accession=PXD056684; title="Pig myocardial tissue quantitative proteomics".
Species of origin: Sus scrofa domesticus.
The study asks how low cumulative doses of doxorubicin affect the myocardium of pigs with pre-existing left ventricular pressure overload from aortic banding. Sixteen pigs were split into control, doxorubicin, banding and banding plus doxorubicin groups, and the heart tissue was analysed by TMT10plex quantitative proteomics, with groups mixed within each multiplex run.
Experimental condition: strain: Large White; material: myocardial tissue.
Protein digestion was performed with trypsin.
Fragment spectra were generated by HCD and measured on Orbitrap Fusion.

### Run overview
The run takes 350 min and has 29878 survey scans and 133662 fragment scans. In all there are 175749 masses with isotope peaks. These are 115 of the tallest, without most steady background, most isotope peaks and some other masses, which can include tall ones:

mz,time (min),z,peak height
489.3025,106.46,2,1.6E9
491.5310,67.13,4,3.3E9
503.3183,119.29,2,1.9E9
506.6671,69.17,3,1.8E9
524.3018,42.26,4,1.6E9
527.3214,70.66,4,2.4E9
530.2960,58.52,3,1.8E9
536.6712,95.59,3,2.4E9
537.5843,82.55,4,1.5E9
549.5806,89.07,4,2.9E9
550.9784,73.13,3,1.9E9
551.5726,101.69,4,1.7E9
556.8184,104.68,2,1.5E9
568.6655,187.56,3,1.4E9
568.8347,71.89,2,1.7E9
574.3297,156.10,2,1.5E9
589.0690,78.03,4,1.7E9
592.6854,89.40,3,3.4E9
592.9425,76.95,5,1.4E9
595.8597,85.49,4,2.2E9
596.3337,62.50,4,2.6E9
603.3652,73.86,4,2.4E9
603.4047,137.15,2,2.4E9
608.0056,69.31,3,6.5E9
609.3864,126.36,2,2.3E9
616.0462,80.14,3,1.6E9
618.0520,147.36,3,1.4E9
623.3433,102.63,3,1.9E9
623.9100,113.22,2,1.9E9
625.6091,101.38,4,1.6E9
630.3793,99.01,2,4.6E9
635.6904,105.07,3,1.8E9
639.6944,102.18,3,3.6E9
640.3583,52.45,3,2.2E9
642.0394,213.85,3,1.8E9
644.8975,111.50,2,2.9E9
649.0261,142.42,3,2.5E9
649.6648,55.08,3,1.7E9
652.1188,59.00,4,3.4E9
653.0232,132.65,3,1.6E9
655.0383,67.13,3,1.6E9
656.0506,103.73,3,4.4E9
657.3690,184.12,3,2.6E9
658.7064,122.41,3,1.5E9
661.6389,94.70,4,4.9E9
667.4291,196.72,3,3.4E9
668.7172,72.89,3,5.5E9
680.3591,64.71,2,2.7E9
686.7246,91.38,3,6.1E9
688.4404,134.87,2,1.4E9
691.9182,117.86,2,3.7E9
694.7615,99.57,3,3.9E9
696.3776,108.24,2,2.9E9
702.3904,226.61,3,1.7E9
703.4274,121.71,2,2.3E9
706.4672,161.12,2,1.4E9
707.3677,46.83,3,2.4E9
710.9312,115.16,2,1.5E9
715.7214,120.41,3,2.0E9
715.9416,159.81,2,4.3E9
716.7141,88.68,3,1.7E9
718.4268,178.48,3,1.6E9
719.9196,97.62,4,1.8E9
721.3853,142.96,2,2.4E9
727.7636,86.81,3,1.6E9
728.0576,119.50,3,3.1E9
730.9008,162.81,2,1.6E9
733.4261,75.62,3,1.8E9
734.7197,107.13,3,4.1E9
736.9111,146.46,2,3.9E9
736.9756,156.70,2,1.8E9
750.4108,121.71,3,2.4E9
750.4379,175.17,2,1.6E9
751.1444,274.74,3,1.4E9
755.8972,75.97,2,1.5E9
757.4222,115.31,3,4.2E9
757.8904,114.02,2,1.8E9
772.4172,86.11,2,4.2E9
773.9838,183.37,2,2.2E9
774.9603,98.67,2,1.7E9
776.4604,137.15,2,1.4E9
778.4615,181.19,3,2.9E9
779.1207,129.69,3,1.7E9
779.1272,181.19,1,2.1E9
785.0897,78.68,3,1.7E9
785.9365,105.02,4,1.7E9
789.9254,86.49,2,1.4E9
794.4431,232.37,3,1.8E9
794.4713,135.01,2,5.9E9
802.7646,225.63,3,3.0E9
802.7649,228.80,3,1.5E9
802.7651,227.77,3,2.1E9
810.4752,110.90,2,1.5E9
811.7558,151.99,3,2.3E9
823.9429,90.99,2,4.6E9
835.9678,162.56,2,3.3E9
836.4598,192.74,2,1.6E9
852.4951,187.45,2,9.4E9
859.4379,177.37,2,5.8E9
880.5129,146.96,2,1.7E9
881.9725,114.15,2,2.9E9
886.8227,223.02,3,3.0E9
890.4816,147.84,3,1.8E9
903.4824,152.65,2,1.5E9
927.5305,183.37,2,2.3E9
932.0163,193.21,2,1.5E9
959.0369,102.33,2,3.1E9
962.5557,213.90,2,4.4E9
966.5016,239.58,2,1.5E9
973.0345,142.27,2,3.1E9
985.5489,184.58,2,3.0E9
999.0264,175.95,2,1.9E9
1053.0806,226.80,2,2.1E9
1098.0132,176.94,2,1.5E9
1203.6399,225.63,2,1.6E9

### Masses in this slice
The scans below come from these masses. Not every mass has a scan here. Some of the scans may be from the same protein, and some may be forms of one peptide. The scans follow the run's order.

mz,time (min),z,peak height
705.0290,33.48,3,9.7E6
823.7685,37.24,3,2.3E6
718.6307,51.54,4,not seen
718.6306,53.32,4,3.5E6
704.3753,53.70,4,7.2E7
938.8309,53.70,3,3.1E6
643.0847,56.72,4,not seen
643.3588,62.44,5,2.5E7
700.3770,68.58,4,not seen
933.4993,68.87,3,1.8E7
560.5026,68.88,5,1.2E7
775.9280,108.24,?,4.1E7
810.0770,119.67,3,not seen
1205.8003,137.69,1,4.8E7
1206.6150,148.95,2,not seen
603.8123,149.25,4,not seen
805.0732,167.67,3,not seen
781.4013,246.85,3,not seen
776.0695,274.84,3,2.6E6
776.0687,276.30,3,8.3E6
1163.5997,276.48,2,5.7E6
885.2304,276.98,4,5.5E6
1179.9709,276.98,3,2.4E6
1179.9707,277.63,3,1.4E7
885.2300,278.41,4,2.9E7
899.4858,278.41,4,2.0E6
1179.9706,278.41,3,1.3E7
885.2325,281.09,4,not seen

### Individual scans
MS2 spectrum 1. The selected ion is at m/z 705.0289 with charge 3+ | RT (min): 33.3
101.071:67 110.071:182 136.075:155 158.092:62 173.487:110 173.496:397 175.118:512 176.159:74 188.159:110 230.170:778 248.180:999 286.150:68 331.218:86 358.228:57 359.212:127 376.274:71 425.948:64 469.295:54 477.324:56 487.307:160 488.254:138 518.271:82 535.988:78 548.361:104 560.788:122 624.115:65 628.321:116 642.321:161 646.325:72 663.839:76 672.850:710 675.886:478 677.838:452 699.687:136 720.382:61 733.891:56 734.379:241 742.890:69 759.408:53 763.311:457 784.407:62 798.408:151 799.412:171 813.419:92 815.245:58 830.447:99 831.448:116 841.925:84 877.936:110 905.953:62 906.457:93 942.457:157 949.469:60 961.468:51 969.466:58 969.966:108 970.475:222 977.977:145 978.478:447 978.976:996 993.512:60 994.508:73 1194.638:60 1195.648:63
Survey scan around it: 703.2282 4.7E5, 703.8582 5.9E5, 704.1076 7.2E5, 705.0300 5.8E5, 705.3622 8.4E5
Fragment matches:
ion	m/z
whole tag	230.170
y1	175.118
y9++	675.886
b4	763.311
b7++	677.838
b8++	734.379
b6++	642.321
Imm-Y	136.075
b9++	798.408
b2	488.254
b1	359.212
b5++	560.788
y5-H2O	628.321
y12++	877.936
y7	830.447
b11++ 13C	906.457
y11++	813.419
a1	331.218
b10++	841.925
y4	518.271
y8 13C	994.508
y5	646.325
y2-NH3	286.150
Imm-Q	101.071
y1-NH3	158.092
b11++	905.953
y8	993.512
y6	759.408
b12-NH3++	961.468
ID: [TMT6plex]-EEC[Carbamidomethyl]DK[TMT6plex]YALQSQQR
Probability: 0.99

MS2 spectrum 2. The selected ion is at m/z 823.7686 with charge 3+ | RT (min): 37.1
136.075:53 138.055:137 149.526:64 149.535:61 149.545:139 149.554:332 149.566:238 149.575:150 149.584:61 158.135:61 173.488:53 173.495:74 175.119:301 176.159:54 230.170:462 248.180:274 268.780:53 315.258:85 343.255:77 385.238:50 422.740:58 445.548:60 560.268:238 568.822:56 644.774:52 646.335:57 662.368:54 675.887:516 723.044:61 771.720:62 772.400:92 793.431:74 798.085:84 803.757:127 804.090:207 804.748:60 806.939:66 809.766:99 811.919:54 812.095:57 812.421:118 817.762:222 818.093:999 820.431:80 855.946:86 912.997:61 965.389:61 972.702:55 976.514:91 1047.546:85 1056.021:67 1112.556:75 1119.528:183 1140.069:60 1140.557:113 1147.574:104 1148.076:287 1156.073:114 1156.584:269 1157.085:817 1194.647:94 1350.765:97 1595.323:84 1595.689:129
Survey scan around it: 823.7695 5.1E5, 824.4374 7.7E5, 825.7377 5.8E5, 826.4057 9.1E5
Relative to scan 1, the neutral mass is about 356.22 Da heavier. Recurring here: that scan's y1 and y9++. Moved by the same mass, divided by the ion's charge: that scan's b4 to 1119.528 (b7 here), b6++ to 820.431 (b9++ here), b7++ to 855.946 (b10++ here), b9++ to 976.514 (b12++ here).
Fragment matches:
ion	m/z
prec-NH3+++	818.093
y9++	675.887
whole tag	230.170
y1	175.119
b7++	560.268
prec-H2O+++	817.762
b7	1119.528
y9	1350.765
b12++	976.514
b10++	855.946
a1	315.258
b9++	820.431
b1	343.255
b5++	422.740
b9-NH3++	811.919
Imm-Y	136.075
ID: [TMT6plex]-ISREEC[Carbamidomethyl]DK[TMT6plex]YALQSQQR
Probability: 0.99

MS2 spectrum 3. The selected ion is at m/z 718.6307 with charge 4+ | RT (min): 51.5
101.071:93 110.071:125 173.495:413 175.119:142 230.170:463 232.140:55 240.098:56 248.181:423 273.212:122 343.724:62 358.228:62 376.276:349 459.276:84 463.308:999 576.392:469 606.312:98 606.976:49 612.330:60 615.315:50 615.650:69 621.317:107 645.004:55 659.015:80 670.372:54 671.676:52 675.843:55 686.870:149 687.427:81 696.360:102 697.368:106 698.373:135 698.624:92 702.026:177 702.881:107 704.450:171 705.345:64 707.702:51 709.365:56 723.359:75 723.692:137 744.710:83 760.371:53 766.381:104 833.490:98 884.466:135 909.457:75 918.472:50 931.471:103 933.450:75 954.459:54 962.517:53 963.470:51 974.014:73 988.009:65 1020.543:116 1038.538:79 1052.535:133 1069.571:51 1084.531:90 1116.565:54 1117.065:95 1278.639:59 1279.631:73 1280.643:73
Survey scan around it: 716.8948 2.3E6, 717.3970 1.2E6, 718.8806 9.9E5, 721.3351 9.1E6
Fragment matches:
ion	m/z
y2	463.308
y3	576.392
whole tag	230.170
y1	376.276
y4	704.450
b16+++ 13C	723.692
b6-CH4SO	884.466
Imm-H	110.071
y5	833.490
b3	606.312
Imm-Q	101.071
b16++	1084.531
b2	459.276
y4-NH3	687.427
b16+++	723.359
b1	358.228
y4-H2O++	343.724
b14-H2O++	954.459
b4-CH4SO	670.372
y14++	962.517
b14++	963.470
y16++	1069.571
ID: [TMT6plex]-QTM[Oxidation]QVDEH[Carbamidomethyl]ARPQTTLEQLSK[TMT6plex]
Probability: 0.70

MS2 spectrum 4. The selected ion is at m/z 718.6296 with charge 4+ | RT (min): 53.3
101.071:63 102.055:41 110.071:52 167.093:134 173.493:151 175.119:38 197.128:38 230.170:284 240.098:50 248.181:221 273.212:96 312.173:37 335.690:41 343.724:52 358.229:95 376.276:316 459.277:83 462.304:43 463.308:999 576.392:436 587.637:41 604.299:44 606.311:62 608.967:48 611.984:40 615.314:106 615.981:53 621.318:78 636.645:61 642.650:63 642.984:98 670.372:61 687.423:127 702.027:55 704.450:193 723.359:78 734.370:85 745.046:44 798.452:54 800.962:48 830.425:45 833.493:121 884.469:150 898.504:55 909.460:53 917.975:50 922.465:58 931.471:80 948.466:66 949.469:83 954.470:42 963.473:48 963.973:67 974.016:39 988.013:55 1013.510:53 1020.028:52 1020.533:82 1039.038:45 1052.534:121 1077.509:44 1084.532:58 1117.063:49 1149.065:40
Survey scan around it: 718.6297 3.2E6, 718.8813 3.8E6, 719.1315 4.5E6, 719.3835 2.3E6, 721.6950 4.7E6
Fragment matches:
ion	m/z
y2	463.308
y3	576.392
y1	376.276
whole tag	230.170
y4	704.450
b6-CH4SO	884.469
y4-NH3	687.423
y5	833.493
b14+++ 13C	642.984
b1	358.229
b4	734.370
b2	459.277
b16+++	723.359
b14++ 13C	963.973
b6	948.466
Imm-Q	101.071
b14+++	642.650
b3	606.311
b4-CH4SO	670.372
b16++	1084.532
b7-CH4SO	1013.510
Imm-H	110.071
y4-H2O++	343.724
b14++	963.473
b13+++	608.967
y12++	800.962
b7	1077.509
b14-H2O++	954.470
Imm-E	102.055
ID: [TMT6plex]-QTM[Oxidation]QVDEH[Carbamidomethyl]ARPQTTLEQLSK[TMT6plex]
Probability: 0.85

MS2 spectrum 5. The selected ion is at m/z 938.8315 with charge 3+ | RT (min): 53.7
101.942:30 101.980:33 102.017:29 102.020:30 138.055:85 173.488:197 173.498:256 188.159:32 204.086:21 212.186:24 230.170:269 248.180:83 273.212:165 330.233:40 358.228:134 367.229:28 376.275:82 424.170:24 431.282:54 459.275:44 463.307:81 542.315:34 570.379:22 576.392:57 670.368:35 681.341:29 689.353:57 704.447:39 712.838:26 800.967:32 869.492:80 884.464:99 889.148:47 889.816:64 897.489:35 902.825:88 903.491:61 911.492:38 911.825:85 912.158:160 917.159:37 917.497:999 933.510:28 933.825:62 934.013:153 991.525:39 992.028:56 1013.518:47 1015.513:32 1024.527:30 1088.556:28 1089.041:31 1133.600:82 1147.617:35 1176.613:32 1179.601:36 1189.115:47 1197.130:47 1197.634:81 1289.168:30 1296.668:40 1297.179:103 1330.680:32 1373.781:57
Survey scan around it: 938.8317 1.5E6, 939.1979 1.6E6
Relative to scan 4, this peptide measures about 57.02 Da lighter. Recurring here: that scan's b1, b2, y1, y2, y3, y4 and y12++.
Fragment matches:
ion	m/z
prec-CH4SO+++	917.497
whole tag	230.170
y14++	934.013
b1	358.228
b6-CH4SO	884.464
y1	376.275
y2	463.307
y13++	869.492
y10	1373.781
y3	576.392
y15++ 13C	992.028
a2	431.282
b2	459.275
a1	330.233
y4	704.447
y15++	991.525
b4-CH4SO	670.368
b3-CH4SO	542.315
y12++	800.967
b10-NH3++	712.838
ID: [TMT6plex]-QTM[Oxidation]QVDEHARPQTTLEQLSK[TMT6plex]
Probability: 0.99

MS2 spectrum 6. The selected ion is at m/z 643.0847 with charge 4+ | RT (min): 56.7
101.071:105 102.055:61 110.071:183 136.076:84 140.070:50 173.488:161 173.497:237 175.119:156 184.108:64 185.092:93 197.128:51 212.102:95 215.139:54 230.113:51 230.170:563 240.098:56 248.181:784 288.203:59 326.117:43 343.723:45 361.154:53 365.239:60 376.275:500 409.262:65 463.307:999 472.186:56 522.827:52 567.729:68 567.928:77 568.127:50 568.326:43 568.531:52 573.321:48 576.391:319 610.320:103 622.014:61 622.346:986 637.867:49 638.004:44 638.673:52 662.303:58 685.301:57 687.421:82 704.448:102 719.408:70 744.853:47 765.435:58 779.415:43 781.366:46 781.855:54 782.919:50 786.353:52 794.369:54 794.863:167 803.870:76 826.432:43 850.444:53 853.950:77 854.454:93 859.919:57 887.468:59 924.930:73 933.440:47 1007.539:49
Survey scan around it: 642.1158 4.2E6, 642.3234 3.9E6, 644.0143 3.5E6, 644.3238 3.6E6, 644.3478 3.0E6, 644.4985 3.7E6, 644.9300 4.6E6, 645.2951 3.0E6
Compared with scan 5, the neutral mass is about 245.16 Da lighter. The peaks in common include scan 5's y1, y2, y3 and y4.
Fragment matches:
ion	m/z
y2	463.307
whole tag	230.170
y1	376.275
y3	576.391
Imm-H	110.071
a1	101.071
y4	704.448
b2-H2O	212.102
y4-NH3	687.421
b14-NH3++	803.870
b16-NH3++	924.930
Imm-E	102.055
b15-H2O++	859.919
b6-H2O	685.301
b4-NH3	472.186
b3	361.154
b2	230.113
b16++	933.440
y4-H2O++	343.723
ID: QTMQVDEHARPQTTLEQLSK[TMT6plex]
Probability: 0.90

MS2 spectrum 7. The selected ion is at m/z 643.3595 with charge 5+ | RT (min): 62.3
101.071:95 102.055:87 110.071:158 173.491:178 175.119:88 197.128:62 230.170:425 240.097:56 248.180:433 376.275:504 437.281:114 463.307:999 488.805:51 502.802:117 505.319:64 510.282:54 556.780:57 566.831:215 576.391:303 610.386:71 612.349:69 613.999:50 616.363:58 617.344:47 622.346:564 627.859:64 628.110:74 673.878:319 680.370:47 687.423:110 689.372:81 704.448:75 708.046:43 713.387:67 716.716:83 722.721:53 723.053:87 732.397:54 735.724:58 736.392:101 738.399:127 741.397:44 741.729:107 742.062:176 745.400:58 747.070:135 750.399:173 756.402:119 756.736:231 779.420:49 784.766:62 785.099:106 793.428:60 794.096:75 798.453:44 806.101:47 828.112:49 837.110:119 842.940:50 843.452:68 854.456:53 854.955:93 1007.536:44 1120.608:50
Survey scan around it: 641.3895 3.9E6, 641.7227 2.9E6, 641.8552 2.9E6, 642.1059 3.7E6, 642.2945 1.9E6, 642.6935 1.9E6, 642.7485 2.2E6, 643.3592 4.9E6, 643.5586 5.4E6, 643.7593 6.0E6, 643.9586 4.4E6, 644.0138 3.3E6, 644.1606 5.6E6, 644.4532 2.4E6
Relative to scan 6, the neutral mass is about 643.45 Da heavier. The peaks in common include scan 6's y1, y2, y3 and y4.
Fragment matches:
ion	m/z
y2	463.307
y1	376.275
whole tag	230.170
b8++	673.878
y3	576.391
b16+++ 13C	756.736
b6++	566.831
Imm-H	110.071
b9++	738.399
b16+++	756.402
b18+++	837.110
b5++	502.802
b4++	437.281
y4-NH3	687.423
Imm-Q	101.071
Imm-E	102.055
b15+++ 13C	723.053
y4	704.448
b17+++	794.096
b7++	616.363
b15+++	722.721
b12+++	613.999
ID: [TMT6plex]-GK[TMT6plex]QTMQVDEHARPQTTLEQLSK[TMT6plex]
Probability: 0.99

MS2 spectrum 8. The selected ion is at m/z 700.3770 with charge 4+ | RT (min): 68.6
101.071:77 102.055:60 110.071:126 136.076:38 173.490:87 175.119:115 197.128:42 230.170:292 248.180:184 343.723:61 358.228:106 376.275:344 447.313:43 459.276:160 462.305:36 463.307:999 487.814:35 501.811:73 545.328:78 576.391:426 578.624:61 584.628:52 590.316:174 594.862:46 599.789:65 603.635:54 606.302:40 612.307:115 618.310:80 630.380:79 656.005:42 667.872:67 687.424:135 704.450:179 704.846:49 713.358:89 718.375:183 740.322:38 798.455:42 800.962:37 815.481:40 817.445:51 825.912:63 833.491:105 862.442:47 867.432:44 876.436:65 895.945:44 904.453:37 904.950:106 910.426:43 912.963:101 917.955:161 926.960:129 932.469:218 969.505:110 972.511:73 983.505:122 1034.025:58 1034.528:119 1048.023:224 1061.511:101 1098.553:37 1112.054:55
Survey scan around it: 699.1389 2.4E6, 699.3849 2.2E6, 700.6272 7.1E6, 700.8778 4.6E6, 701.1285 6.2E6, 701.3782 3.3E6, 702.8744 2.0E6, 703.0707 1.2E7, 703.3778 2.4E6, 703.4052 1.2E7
Compared with scan 6, this peptide measures about 229.17 Da heavier. Recurring here: scan 6's y1, y2, y3 and y4. Shifted by that mass, divided by the ion's charge: scan 6's b2 to 459.276, b3 to 590.316, b16++ to 1048.023.
Fragment matches:
ion	m/z
y2	463.307
y3	576.391
y1	376.275
whole tag	230.170
b16++	1048.023
b6	932.469
b4	718.375
y4	704.450
b3	590.316
b14-H2O++	917.955
b2	459.276
y4-NH3	687.424
b14++	926.960
Imm-H	110.071
b15++	983.505
b1	358.228
y5	833.491
b7	1061.511
b10++	713.358
b14+++	618.310
Imm-Q	101.071
b13++	876.436
b8++	599.789
b12++	825.912
y4-H2O++	343.723
Imm-E	102.055
b17++	1112.054
b13+++	584.628
b5	817.445
b10-NH3++	704.846
b13-H2O++	867.432
b15+++	656.005
y5-H2O	815.481
y12++	800.962
ID: [TMT6plex]-QTMQVDEHARPQTTLEQLSK[TMT6plex]
Probability: 0.99

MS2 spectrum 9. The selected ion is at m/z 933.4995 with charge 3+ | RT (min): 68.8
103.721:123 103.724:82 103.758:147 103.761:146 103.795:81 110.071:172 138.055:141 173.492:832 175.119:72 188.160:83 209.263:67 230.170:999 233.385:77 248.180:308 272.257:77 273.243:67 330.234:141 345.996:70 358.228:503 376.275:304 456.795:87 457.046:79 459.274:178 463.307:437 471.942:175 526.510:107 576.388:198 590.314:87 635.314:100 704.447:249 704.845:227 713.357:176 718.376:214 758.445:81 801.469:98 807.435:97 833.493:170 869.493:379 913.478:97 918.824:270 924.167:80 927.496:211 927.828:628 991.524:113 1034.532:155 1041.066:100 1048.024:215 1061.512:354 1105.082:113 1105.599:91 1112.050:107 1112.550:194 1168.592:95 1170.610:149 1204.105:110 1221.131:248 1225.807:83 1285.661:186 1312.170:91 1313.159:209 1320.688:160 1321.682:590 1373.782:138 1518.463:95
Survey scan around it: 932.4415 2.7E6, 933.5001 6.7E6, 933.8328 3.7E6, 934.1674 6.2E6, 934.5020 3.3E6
Same neutral mass as scan 8, at another charge and at about the same time. Recurring here: scan 8's b10++, b16++, b17++, y1, y2, y3, y4 and y5.
Fragment matches:
ion	m/z
whole tag	230.170
prec-NH3+++	927.828
b1	358.228
y2	463.307
y13++	869.493
b7	1061.512
y1	376.275
y4	704.447
y19++	1221.131
b10-NH3++	704.845
b16++	1048.024
b4	718.376
prec-H2O+++	927.496
y3	576.388
b17++ 13C	1112.550
b2	459.274
b10++	713.357
Imm-H	110.071
y5	833.493
y18++	1170.610
a1	330.234
y10	1373.782
y17++	1105.082
y15++	991.524
b17++	1112.050
b9++	635.314
y16++	1041.066
b18++	1168.592
b3	590.314
ID: [TMT6plex]-QTMQVDEHARPQTTLEQLSK[TMT6plex]
Probability: 0.99

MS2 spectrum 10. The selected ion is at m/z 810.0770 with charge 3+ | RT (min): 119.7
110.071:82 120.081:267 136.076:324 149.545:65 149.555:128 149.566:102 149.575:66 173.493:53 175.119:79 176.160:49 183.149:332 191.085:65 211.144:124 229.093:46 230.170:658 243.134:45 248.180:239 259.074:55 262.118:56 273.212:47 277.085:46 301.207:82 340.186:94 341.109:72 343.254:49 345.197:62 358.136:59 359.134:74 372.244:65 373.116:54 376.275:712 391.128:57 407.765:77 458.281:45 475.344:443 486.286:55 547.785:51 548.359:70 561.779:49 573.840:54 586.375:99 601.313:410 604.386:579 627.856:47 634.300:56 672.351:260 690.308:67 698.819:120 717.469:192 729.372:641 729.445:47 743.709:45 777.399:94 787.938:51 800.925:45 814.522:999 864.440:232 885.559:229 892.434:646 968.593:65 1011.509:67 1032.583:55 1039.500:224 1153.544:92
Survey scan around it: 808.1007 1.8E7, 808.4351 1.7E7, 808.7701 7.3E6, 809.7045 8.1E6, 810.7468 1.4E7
Fragment matches:
ion	m/z
y5	814.522
y1	376.275
whole tag	230.170
b7	892.434
b6	729.372
y3	604.386
y2	475.344
b4	601.313
PI-CO internal	183.149
Imm-Y	136.076
Imm-F	120.081
b5	672.351
a7	864.440
y6	885.559
b8	1039.500
y4	717.469
PI internal	211.144
y3-H2O	586.375
PIE internal	340.186
b9	1153.544
b1	301.207
y5++	407.765
a8	1011.509
b2	372.244
y7-CH4SO	968.593
NNE internal	358.136
NEM[Oxidation] internal	391.128
FN internal	262.118
b3	486.286
EM[Oxidation]-H2O internal	259.074
NEM[Oxidation]-H2O internal	373.116
a1	273.212
NN internal	229.093
EM[Oxidation] internal	277.085
IE internal	243.134
ID: [TMT6plex]-AANDAGYFNNEM[Oxidation]APIEVK[TMT6plex]
Probability: 0.99

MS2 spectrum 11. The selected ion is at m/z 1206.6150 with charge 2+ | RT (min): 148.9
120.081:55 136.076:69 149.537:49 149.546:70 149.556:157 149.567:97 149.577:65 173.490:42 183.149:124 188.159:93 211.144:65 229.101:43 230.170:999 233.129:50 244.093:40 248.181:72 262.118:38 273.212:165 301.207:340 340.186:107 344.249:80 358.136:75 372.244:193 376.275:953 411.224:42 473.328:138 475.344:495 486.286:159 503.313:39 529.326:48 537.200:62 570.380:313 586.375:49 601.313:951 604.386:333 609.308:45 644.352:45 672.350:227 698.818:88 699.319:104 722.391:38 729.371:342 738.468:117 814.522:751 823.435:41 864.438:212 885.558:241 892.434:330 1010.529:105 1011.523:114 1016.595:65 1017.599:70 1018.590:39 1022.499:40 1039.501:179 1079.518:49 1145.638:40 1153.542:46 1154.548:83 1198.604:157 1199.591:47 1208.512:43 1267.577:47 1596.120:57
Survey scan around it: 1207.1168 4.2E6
Compared with scan 10, the neutral mass is about 15.99 Da lighter. Shared peaks include scan 10's b7, b8, b9, y1, y2, y3, y5 and y6.
Fragment matches:
ion	m/z
whole tag	230.170
y1	376.275
b4	601.313
y5	814.522
y2	475.344
b6	729.371
b1	301.207
y3	604.386
b7	892.434
y6	885.558
b5	672.350
a7	864.438
b2	372.244
b8	1039.501
a1	273.212
b3	486.286
PI-CO internal	183.149
PIE internal	340.186
a2	344.249
NNE internal	358.136
y7 13C	1017.599
Imm-Y	136.076
PI internal	211.144
y7	1016.595
Imm-F	120.081
y3-H2O	586.375
b10	1267.577
b9	1153.542
a5	644.352
APIE internal	411.224
NE internal	244.093
y8	1145.638
FN internal	262.118
ID: [TMT6plex]-AANDAGYFNNEMAPIEVK[TMT6plex]
Probability: 0.99

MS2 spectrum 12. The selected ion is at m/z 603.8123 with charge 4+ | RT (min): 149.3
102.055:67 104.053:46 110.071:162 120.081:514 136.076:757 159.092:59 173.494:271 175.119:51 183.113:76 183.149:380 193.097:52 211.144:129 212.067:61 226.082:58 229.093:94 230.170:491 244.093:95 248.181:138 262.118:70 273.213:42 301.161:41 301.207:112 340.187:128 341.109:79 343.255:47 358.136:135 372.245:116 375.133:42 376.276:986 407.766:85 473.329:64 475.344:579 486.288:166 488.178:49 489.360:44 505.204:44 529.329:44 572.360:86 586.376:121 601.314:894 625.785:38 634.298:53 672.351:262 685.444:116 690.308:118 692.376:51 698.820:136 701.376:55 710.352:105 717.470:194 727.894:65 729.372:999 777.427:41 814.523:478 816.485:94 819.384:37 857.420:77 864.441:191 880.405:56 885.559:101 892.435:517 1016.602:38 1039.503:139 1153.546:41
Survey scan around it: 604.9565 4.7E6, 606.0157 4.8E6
Same neutral mass as scan 11, in a different charge state and at about the same time. Recurring here: that scan's b7, b8, b9, y1, y2, y5, y6 and y7.
Fragment matches:
ion	m/z
b6	729.372
y1	376.276
b4	601.314
Imm-Y	136.076
y2	475.344
b7	892.435
Imm-F	120.081
whole tag	230.170
y5	814.523
PI-CO internal	183.149
b5	672.351
y4	717.470
a7	864.441
b3	486.288
b8	1039.503
NNE internal	358.136
PI internal	211.144
PIE internal	340.187
y3-H2O	586.376
b2	372.245
b1	301.207
y6	885.559
NE internal	244.093
NN internal	229.093
y5++	407.766
FN internal	262.118
Imm-E	102.055
NE-H2O internal	226.082
a6	701.376
Imm-M	104.053
FNNE internal	505.204
a1	273.213
NEM internal	375.133
b9	1153.546
y7	1016.602
ID: [TMT6plex]-AANDAGYFNNEMAPIEVK[TMT6plex]
Probability: 0.99

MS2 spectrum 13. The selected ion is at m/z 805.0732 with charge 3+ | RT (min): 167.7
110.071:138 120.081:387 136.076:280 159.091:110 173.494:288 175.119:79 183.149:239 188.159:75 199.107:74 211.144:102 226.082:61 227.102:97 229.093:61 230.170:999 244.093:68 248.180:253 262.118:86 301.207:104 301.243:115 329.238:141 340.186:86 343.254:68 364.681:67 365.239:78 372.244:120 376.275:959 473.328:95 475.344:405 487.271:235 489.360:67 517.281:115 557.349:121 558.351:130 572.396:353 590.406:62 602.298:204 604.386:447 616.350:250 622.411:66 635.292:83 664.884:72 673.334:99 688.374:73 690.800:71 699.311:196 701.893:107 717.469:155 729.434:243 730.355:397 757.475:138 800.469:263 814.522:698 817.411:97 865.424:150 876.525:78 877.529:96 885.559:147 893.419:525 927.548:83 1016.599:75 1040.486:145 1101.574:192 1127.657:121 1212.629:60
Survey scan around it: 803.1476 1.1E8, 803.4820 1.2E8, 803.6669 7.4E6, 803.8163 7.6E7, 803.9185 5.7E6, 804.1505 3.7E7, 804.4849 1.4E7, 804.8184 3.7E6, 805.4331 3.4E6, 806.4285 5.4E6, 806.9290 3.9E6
Relative to scan 12, the neutral mass is about 0.98 Da heavier. Recurring here: that scan's b1, b2, y1, y2, y4, y5, y6 and y7. Shifted by that mass: that scan's b3 to 487.271, b4 to 602.298, b5 to 673.334, b6 to 730.355, b7 to 893.419.
Fragment matches:
ion	m/z
whole tag	230.170
y1	376.275
y5	814.522
b7	893.419
y3	604.386
y2	475.344
b6	730.355
Imm-F	120.081
Imm-Y	136.076
PI-CO internal	183.149
b3	487.271
b4	602.298
y4	717.469
a7	865.424
y6	885.559
b8	1040.486
b2	372.244
b1	301.207
PI internal	211.144
b5	673.334
FN internal	262.118
PIE internal	340.186
y7	1016.599
NE internal	244.093
NE-H2O internal	226.082
NN internal	229.093
ID: [TMT6plex]-AAN[Deamidated]DAGYFNNEMAPIEVK[TMT6plex]
Probability: 0.99

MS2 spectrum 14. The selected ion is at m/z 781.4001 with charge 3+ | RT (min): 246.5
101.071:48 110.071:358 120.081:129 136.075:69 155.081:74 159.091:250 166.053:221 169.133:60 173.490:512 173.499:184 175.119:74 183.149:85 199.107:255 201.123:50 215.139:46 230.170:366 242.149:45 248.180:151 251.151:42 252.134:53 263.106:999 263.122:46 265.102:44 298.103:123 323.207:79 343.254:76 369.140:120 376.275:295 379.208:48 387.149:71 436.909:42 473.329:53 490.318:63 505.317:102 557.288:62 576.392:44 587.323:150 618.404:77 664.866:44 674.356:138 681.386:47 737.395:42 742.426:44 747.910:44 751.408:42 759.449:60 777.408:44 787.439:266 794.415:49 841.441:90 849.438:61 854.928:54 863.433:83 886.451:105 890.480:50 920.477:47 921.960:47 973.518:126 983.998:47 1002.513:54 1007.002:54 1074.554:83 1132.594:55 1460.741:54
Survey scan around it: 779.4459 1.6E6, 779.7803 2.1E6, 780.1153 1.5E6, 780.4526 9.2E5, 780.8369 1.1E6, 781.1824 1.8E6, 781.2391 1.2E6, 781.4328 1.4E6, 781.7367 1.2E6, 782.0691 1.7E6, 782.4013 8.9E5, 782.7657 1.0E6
Fragment matches:
ion	m/z
y2	263.106
whole tag	230.170
Imm-H	110.071
b5	787.439
y2-CH4SO	199.107
Imm-W	159.091
y1	166.053
b3	587.323
b4	674.356
b6	973.518
b13++	863.433
b1	343.254
a5	759.449
b11	1460.741
b13-NH3++	854.928
QHI internal	379.208
Imm-Q	101.071
b15++	983.998
ID: [TMT6plex]-LEDSLWTGLTDQHIQIPM[Oxidation]
Probability: 0.98

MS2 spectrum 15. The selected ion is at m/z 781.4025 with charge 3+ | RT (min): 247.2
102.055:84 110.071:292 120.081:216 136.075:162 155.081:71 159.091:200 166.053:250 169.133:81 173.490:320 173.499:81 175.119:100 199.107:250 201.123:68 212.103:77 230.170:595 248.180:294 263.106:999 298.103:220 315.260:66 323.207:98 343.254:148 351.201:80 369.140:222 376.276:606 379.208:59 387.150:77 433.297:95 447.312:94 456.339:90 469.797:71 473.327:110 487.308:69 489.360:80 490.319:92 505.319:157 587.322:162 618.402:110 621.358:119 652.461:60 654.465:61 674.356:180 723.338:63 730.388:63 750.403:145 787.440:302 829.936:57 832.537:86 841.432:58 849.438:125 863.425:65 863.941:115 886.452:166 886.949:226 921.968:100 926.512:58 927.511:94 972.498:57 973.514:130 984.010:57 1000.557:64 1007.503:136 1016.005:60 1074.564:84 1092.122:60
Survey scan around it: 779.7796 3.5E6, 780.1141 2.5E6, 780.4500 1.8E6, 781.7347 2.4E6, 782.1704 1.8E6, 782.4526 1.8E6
The same precursor as scan 14. Shared peaks include that scan's b3, b4, b5, b6, b13++, b15++, y1 and y2.
Fragment matches:
ion	m/z
y2	263.106
whole tag	230.170
b5	787.440
Imm-H	110.071
y1	166.053
y2-CH4SO	199.107
Imm-W	159.091
b4	674.356
b3	587.322
b1	343.254
b6	973.514
b7	1074.564
Imm-E	102.055
a1	315.260
b13++	863.425
QHI internal	379.208
b15++	984.010
ID: [TMT6plex]-LEDSLWTGLTDQHIQIPM[Oxidation]
Probability: 0.95

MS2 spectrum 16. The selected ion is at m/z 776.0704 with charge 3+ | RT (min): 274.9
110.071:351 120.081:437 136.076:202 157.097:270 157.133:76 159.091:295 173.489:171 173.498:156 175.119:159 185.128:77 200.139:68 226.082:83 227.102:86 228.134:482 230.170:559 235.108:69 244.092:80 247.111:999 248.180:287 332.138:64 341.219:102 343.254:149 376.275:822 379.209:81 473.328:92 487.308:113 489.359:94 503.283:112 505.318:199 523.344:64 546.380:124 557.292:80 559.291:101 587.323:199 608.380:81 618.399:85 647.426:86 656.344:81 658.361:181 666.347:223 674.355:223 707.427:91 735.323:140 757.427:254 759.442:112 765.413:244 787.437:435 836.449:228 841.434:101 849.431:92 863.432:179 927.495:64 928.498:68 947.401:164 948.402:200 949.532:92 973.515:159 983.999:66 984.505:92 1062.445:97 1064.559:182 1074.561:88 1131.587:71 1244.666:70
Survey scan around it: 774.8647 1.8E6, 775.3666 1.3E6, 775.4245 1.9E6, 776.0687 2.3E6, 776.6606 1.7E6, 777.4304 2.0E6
Relative to scan 14, this peptide measures about 15.99 Da lighter. Shared peaks include that scan's b1, b3, b4, b5, b6, b13++ and b15++. Moved by the same mass: scan 14's y2 to 247.111.
Fragment matches:
ion	m/z
y2	247.111
whole tag	230.170
b5	787.437
Imm-H	110.071
Imm-W	159.091
b4	674.355
b3	587.323
b13++	863.432
b6	973.515
b1	343.254
a5	759.442
y7-NH3	849.431
b15++ 13C	984.505
b7	1074.561
QHI internal	379.209
b4-H2O	656.344
b8	1131.587
b9	1244.666
b15++	983.999
ID: [TMT6plex]-LEDSLWTGLTDQHIQIPM
Probability: 0.99

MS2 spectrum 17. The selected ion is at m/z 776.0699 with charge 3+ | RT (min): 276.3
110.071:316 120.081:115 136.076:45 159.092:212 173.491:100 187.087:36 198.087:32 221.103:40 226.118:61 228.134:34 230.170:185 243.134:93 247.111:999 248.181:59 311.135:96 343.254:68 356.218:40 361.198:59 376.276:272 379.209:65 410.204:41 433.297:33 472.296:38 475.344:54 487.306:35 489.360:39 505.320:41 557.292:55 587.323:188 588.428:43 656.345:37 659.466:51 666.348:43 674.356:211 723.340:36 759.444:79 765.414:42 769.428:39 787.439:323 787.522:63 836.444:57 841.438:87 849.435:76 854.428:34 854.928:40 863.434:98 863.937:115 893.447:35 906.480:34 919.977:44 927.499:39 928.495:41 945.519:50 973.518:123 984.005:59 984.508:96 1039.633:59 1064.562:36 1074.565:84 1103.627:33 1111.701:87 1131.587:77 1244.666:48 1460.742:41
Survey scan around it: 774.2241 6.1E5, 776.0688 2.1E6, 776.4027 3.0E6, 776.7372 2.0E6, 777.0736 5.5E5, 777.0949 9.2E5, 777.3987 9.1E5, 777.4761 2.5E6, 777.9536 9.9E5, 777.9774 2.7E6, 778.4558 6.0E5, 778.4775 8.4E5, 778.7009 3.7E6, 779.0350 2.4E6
Same precursor as scan 16. Recurring here: that scan's b5, b6, b7, b8, b9, b13++, b15++ and y2.
Fragment matches:
ion	m/z
y2	247.111
b5	787.439
Imm-H	110.071
Imm-W	159.092
b4	674.356
b3	587.323
whole tag	230.170
b6	973.518
b13++ 13C	863.937
b13++	863.434
b15++ 13C	984.508
b7	1074.565
a5	759.444
b8	1131.587
y7-NH3	849.435
b1	343.254
QHI internal	379.209
b15++	984.005
a6	945.519
b9	1244.666
b14++	919.977
b11	1460.742
b13-NH3++	854.928
b5-H2O	769.428
b2	472.296
b4-H2O	656.345
b13-H2O++	854.428
ID: [TMT6plex]-LEDSLWTGLTDQHIQIPM
Probability: 0.99

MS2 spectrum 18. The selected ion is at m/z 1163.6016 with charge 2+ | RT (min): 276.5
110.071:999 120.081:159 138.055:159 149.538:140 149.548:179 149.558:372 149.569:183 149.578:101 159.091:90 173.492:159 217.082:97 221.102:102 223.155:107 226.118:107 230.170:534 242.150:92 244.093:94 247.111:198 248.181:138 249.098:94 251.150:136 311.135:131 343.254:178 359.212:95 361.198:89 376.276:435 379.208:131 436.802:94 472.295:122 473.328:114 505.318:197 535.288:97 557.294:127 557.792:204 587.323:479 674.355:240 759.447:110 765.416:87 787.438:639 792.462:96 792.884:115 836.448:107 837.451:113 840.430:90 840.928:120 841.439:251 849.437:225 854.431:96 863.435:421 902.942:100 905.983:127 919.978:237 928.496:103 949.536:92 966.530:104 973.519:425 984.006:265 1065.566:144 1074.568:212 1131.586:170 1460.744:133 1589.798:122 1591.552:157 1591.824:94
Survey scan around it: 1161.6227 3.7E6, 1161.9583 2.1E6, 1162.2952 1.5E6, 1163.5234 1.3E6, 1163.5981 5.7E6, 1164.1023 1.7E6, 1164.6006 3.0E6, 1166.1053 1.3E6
Same neutral mass as scan 16, in a different charge state, but 2 min later. Shared peaks include scan 16's b4, b5, b6, b7, b8, b13++, b15++ and y2.
Fragment matches:
ion	m/z
Imm-H	110.071
b5	787.438
whole tag	230.170
b3	587.323
b6	973.519
b13++	863.435
b15++	984.006
b4	674.355
b14++	919.978
b7	1074.568
y2	247.111
b1	343.254
b8	1131.586
HI internal	251.150
b11	1460.744
QHI internal	379.208
b2	472.295
a5	759.447
HI-CO internal	223.155
TD internal	217.082
b13-H2O++	854.431
DQ internal	244.093
IQ internal	242.150
Imm-W	159.091
ID: [TMT6plex]-LEDSLWTGLTDQHIQIPM
Probability: 0.99

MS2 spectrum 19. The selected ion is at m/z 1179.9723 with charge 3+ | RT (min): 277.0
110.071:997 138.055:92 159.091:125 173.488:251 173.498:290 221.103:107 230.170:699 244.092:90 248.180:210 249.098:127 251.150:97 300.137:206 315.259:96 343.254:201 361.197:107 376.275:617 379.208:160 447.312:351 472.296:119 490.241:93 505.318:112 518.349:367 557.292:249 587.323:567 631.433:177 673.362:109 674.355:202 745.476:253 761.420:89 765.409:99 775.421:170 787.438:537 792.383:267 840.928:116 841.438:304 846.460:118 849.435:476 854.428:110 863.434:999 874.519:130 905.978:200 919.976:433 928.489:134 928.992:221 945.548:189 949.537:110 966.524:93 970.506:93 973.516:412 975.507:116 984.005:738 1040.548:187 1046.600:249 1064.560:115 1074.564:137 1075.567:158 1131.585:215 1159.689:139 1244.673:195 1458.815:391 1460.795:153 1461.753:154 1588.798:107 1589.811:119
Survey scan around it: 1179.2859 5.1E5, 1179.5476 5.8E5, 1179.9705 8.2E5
Against scan 16, the neutral mass is about 1211.71 Da heavier. Shared peaks include that scan's b4, b5, b6, b7, b8, b9, b13++ and b15++. Shifted by that mass: scan 16's y2 to 1458.815 (y12 here).
Fragment matches:
ion	m/z
b13++	863.434
Imm-H	110.071
b15++	984.005
whole tag	230.170
y1	376.275
b3	587.323
b5	787.438
b14++	919.976
b6	973.516
y12	1458.815
y3	518.349
y2	447.312
y5	745.476
y8	1046.600
b8	1131.585
PMA internal	300.137
b4	674.355
b1	343.254
b9	1244.673
y7	945.548
b16++	1040.548
y4	631.433
QHI internal	379.208
b7 13C	1075.567
y9	1159.689
b7	1074.564
y6	874.519
Imm-W	159.091
y27-NH3++	1589.811
b2	472.296
b13-H2O++	854.428
b12	1588.798
HI internal	251.150
a1	315.259
DQ internal	244.092
ID: [TMT6plex]-LEDSLWTGLTDQHIQIPMAITAENLAAK[TMT6plex]
Probability: 0.99

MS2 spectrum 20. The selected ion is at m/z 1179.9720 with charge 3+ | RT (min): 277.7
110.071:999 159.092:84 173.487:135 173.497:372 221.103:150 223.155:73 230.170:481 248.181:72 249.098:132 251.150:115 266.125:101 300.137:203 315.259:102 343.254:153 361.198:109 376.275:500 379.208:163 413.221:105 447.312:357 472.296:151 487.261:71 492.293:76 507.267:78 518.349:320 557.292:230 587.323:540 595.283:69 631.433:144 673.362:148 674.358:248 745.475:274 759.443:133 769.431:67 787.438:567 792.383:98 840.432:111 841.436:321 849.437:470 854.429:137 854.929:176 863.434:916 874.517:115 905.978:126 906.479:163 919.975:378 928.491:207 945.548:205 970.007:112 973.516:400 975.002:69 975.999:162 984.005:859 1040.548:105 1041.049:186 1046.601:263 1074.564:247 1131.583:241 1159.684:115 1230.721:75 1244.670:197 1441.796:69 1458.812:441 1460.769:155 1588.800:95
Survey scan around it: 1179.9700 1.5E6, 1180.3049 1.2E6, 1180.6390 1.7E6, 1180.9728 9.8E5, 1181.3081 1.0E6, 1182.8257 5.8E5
The same precursor as scan 19. Shared peaks include that scan's y3, y4, y5, y6, y7, y8, y9 and y12.
Fragment matches:
ion	m/z
Imm-H	110.071
b13++	863.434
b15++	984.005
b5	787.438
b3	587.323
y1	376.275
whole tag	230.170
y12	1458.812
b6	973.516
b14++	919.975
y2	447.312
y3	518.349
y5	745.475
y8	1046.601
b4	674.358
b7	1074.564
b8	1131.583
y7	945.548
PMA internal	300.137
b9	1244.670
b16++ 13C	1041.049
b13-H2O++ 13C	854.929
QHI internal	379.208
b1	343.254
b2	472.296
y4	631.433
b13-H2O++	854.429
a5	759.443
y9	1159.684
HI internal	251.150
y6	874.517
IPMA internal	413.221
b16++	1040.548
a1	315.259
QH internal	266.125
b12	1588.800
Imm-W	159.092
QHIQ internal	507.267
HIQI internal	492.293
y10	1230.721
HI-CO internal	223.155
y12-NH3	1441.796
b15-H2O++	975.002
b5-H2O	769.431
ID: [TMT6plex]-LEDSLWTGLTDQHIQIPMAITAENLAAK[TMT6plex]
Probability: 0.99

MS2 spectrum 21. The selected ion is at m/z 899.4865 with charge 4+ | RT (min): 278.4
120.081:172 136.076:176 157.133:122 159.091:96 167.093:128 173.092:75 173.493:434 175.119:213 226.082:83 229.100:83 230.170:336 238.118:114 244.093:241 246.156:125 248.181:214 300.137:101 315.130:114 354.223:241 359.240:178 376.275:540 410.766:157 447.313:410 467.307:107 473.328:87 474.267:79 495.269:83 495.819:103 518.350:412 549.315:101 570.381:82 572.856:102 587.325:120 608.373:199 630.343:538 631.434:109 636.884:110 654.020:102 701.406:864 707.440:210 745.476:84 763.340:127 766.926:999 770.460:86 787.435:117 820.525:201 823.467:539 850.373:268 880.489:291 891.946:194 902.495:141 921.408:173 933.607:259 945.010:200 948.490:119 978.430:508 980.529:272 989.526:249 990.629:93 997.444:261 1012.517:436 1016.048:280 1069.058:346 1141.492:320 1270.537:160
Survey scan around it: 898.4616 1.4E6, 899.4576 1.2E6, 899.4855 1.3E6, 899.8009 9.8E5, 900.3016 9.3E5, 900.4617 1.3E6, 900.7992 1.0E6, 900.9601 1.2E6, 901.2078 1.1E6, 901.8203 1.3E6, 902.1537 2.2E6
Fragment matches:
ion	m/z
y1	376.275
b15++	1012.517
y3	518.350
y2	447.313
b16++	1069.058
whole tag	230.170
b13++	891.946
b3	587.325
b14++	948.490
b5	787.435
AEN internal	315.130
y4	631.434
PMA internal	300.137
H[Carbamidomethyl]IQI internal	549.315
Imm-W	159.091
y5	745.476
ID: [TMT6plex]-LEDSLWTGLTDQH[Carbamidomethyl]IQIPMAITAENLAAK[TMT6plex]
Probability: 0.35

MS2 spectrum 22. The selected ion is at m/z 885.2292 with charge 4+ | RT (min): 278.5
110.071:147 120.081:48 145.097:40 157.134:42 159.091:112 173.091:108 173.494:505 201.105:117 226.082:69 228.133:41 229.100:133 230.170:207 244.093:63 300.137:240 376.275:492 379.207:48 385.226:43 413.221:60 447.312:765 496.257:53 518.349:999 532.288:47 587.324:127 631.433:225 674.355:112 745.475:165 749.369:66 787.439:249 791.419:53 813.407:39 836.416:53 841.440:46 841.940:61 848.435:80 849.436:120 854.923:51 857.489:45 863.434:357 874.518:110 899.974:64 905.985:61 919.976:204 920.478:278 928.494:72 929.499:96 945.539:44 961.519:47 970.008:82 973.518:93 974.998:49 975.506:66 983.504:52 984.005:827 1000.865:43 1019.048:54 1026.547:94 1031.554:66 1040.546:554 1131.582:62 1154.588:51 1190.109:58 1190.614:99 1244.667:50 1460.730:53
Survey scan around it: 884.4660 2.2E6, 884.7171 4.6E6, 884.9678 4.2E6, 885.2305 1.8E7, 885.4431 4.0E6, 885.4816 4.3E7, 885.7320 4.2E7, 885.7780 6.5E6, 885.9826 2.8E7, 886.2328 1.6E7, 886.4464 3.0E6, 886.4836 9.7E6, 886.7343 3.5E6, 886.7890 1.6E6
Same neutral mass as scan 20, at another charge. Shared peaks include that scan's b15++, b16++, y1, y2, y3, y4, y5 and y6.
Fragment matches:
ion	m/z
y3	518.349
b15++	984.005
y2	447.312
b16++	1040.546
y1	376.275
b13++	863.434
b14++ 13C	920.478
b5	787.439
PMA internal	300.137
y4	631.433
whole tag	230.170
b14++	919.976
y5	745.475
Imm-H	110.071
PM internal	229.100
b3	587.324
PM-CO internal	201.105
b4	674.355
Imm-W	159.091
y6	874.518
TA internal	173.091
b19++ 13C	1190.614
b6	973.518
b15-H2O++ 13C	975.506
DQ internal	244.093
b8	1131.582
IPMA internal	413.221
b19++	1190.109
b13-NH3++	854.923
b18++	1154.588
b9	1244.667
b15-H2O++	974.998
QHI internal	379.207
y6-NH3	857.489
NL internal	228.133
TA-CO internal	145.097
ID: [TMT6plex]-LEDSLWTGLTDQHIQIPMAITAENLAAK[TMT6plex]
Probability: 0.99

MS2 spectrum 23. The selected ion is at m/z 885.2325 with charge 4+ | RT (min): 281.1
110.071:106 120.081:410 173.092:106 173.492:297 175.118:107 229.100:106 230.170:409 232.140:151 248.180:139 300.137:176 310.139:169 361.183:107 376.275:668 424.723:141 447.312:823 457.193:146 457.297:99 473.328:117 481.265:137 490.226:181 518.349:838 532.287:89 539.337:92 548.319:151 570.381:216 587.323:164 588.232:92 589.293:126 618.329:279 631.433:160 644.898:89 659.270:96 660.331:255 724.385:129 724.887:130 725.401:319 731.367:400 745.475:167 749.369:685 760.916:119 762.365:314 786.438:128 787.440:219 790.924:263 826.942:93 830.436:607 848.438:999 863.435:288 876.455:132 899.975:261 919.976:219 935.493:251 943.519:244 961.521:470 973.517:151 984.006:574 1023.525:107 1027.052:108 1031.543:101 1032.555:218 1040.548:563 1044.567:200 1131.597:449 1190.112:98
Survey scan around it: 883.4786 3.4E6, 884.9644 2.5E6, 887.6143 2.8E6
Same neutral mass as scan 19, at another charge, but 4 min later. Shared peaks include scan 19's b14++, b15++, b16++, y1, y2, y3, y4 and y5.
Fragment matches:
ion	m/z
y3	518.349
y2	447.312
y1	376.275
b15++	984.006
b16++	1040.548
b8	1131.597
whole tag	230.170
b13++	863.435
b14++	919.976
b5	787.440
PMA internal	300.137
y5	745.475
b3	587.323
y4	631.433
b6	973.517
Imm-H	110.071
b16-H2O++	1031.543
b19++	1190.112
ID: [TMT6plex]-LEDSLWTGLTDQHIQIPMAITAENLAAK[TMT6plex]
Probability: 0.99
Likely co-fragmented peptide: [TMT6plex]-TASEMVLADDNFSTIVAAVEEGR, 3+, precursor 885.44. Ions: y1 175.118, y2 232.140, y3 361.183, y4 490.226, y5 589.293, b4 618.329, y6 660.331, y7 731.367, b5 749.369, y8 830.436, b6 848.438, y9 943.519, b7 961.521, b8 1032.555, y10 1044.567

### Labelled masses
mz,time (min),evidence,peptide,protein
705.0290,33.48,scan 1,[TMT6plex]-EEC[Carbamidomethyl]DK[TMT6plex]YALQSQQR,ACAA2
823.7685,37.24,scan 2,[TMT6plex]-ISREEC[Carbamidomethyl]DK[TMT6plex]YALQSQQR,ACAA2
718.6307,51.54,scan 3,[TMT6plex]-QTM[Oxidation]QVDEH[Carbamidomethyl]ARPQTTLEQLSK[TMT6plex] (uncertain),"ACAA2, if the peptide is right"
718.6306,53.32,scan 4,[TMT6plex]-QTM[Oxidation]QVDEH[Carbamidomethyl]ARPQTTLEQLSK[TMT6plex],ACAA2
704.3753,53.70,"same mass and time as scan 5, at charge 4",[TMT6plex]-QTM[Oxidation]QVDEHARPQTTLEQLSK[TMT6plex],ACAA2
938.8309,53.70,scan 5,[TMT6plex]-QTM[Oxidation]QVDEHARPQTTLEQLSK[TMT6plex],ACAA2
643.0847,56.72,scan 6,QTMQVDEHARPQTTLEQLSK[TMT6plex],ACAA2
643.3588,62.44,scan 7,[TMT6plex]-GK[TMT6plex]QTMQVDEHARPQTTLEQLSK[TMT6plex],ACAA2
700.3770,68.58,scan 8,[TMT6plex]-QTMQVDEHARPQTTLEQLSK[TMT6plex],ACAA2
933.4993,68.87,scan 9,[TMT6plex]-QTMQVDEHARPQTTLEQLSK[TMT6plex],ACAA2
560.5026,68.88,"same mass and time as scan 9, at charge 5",[TMT6plex]-QTMQVDEHARPQTTLEQLSK[TMT6plex],ACAA2
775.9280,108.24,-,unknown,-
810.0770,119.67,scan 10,[TMT6plex]-AANDAGYFNNEM[Oxidation]APIEVK[TMT6plex],ACAA2
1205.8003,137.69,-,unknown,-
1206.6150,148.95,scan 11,[TMT6plex]-AANDAGYFNNEMAPIEVK[TMT6plex],ACAA2
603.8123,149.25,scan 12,[TMT6plex]-AANDAGYFNNEMAPIEVK[TMT6plex],ACAA2
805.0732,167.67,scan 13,[TMT6plex]-AAN[Deamidated]DAGYFNNEMAPIEVK[TMT6plex],ACAA2
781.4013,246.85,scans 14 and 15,[TMT6plex]-LEDSLWTGLTDQHIQIPM[Oxidation],ACAA2
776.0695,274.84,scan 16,[TMT6plex]-LEDSLWTGLTDQHIQIPM,ACAA2
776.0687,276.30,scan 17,[TMT6plex]-LEDSLWTGLTDQHIQIPM,ACAA2
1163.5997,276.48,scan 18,[TMT6plex]-LEDSLWTGLTDQHIQIPM,ACAA2
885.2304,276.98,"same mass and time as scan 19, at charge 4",[TMT6plex]-LEDSLWTGLTDQHIQIPMAITAENLAAK[TMT6plex],ACAA2
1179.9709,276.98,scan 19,[TMT6plex]-LEDSLWTGLTDQHIQIPMAITAENLAAK[TMT6plex],ACAA2
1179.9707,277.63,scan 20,[TMT6plex]-LEDSLWTGLTDQHIQIPMAITAENLAAK[TMT6plex],ACAA2
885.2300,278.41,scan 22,[TMT6plex]-LEDSLWTGLTDQHIQIPMAITAENLAAK[TMT6plex],ACAA2
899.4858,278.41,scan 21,[TMT6plex]-LEDSLWTGLTDQH[Carbamidomethyl]IQIPMAITAENLAAK[TMT6plex] (only a guess),"ACAA2, if the peptide is right"
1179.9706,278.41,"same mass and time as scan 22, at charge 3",[TMT6plex]-LEDSLWTGLTDQHIQIPMAITAENLAAK[TMT6plex],ACAA2
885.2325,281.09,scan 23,[TMT6plex]-LEDSLWTGLTDQHIQIPMAITAENLAAK[TMT6plex],ACAA2

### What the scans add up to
- Scans 1, 2, 4, 5, 6, 7, 8, 9, 10, 11, 12, 13, 14, 15, 16, 17, 18, 19, 20, 22 and 23: 7 peptides of Acetyl-CoA acyltransferase 2 (ACAA2, A0A8D0NUH5). These scans cover residues 144-171, 174-189, 192-209 and 213-234 of its 398 residues. Scans 3 and 21 may belong here too.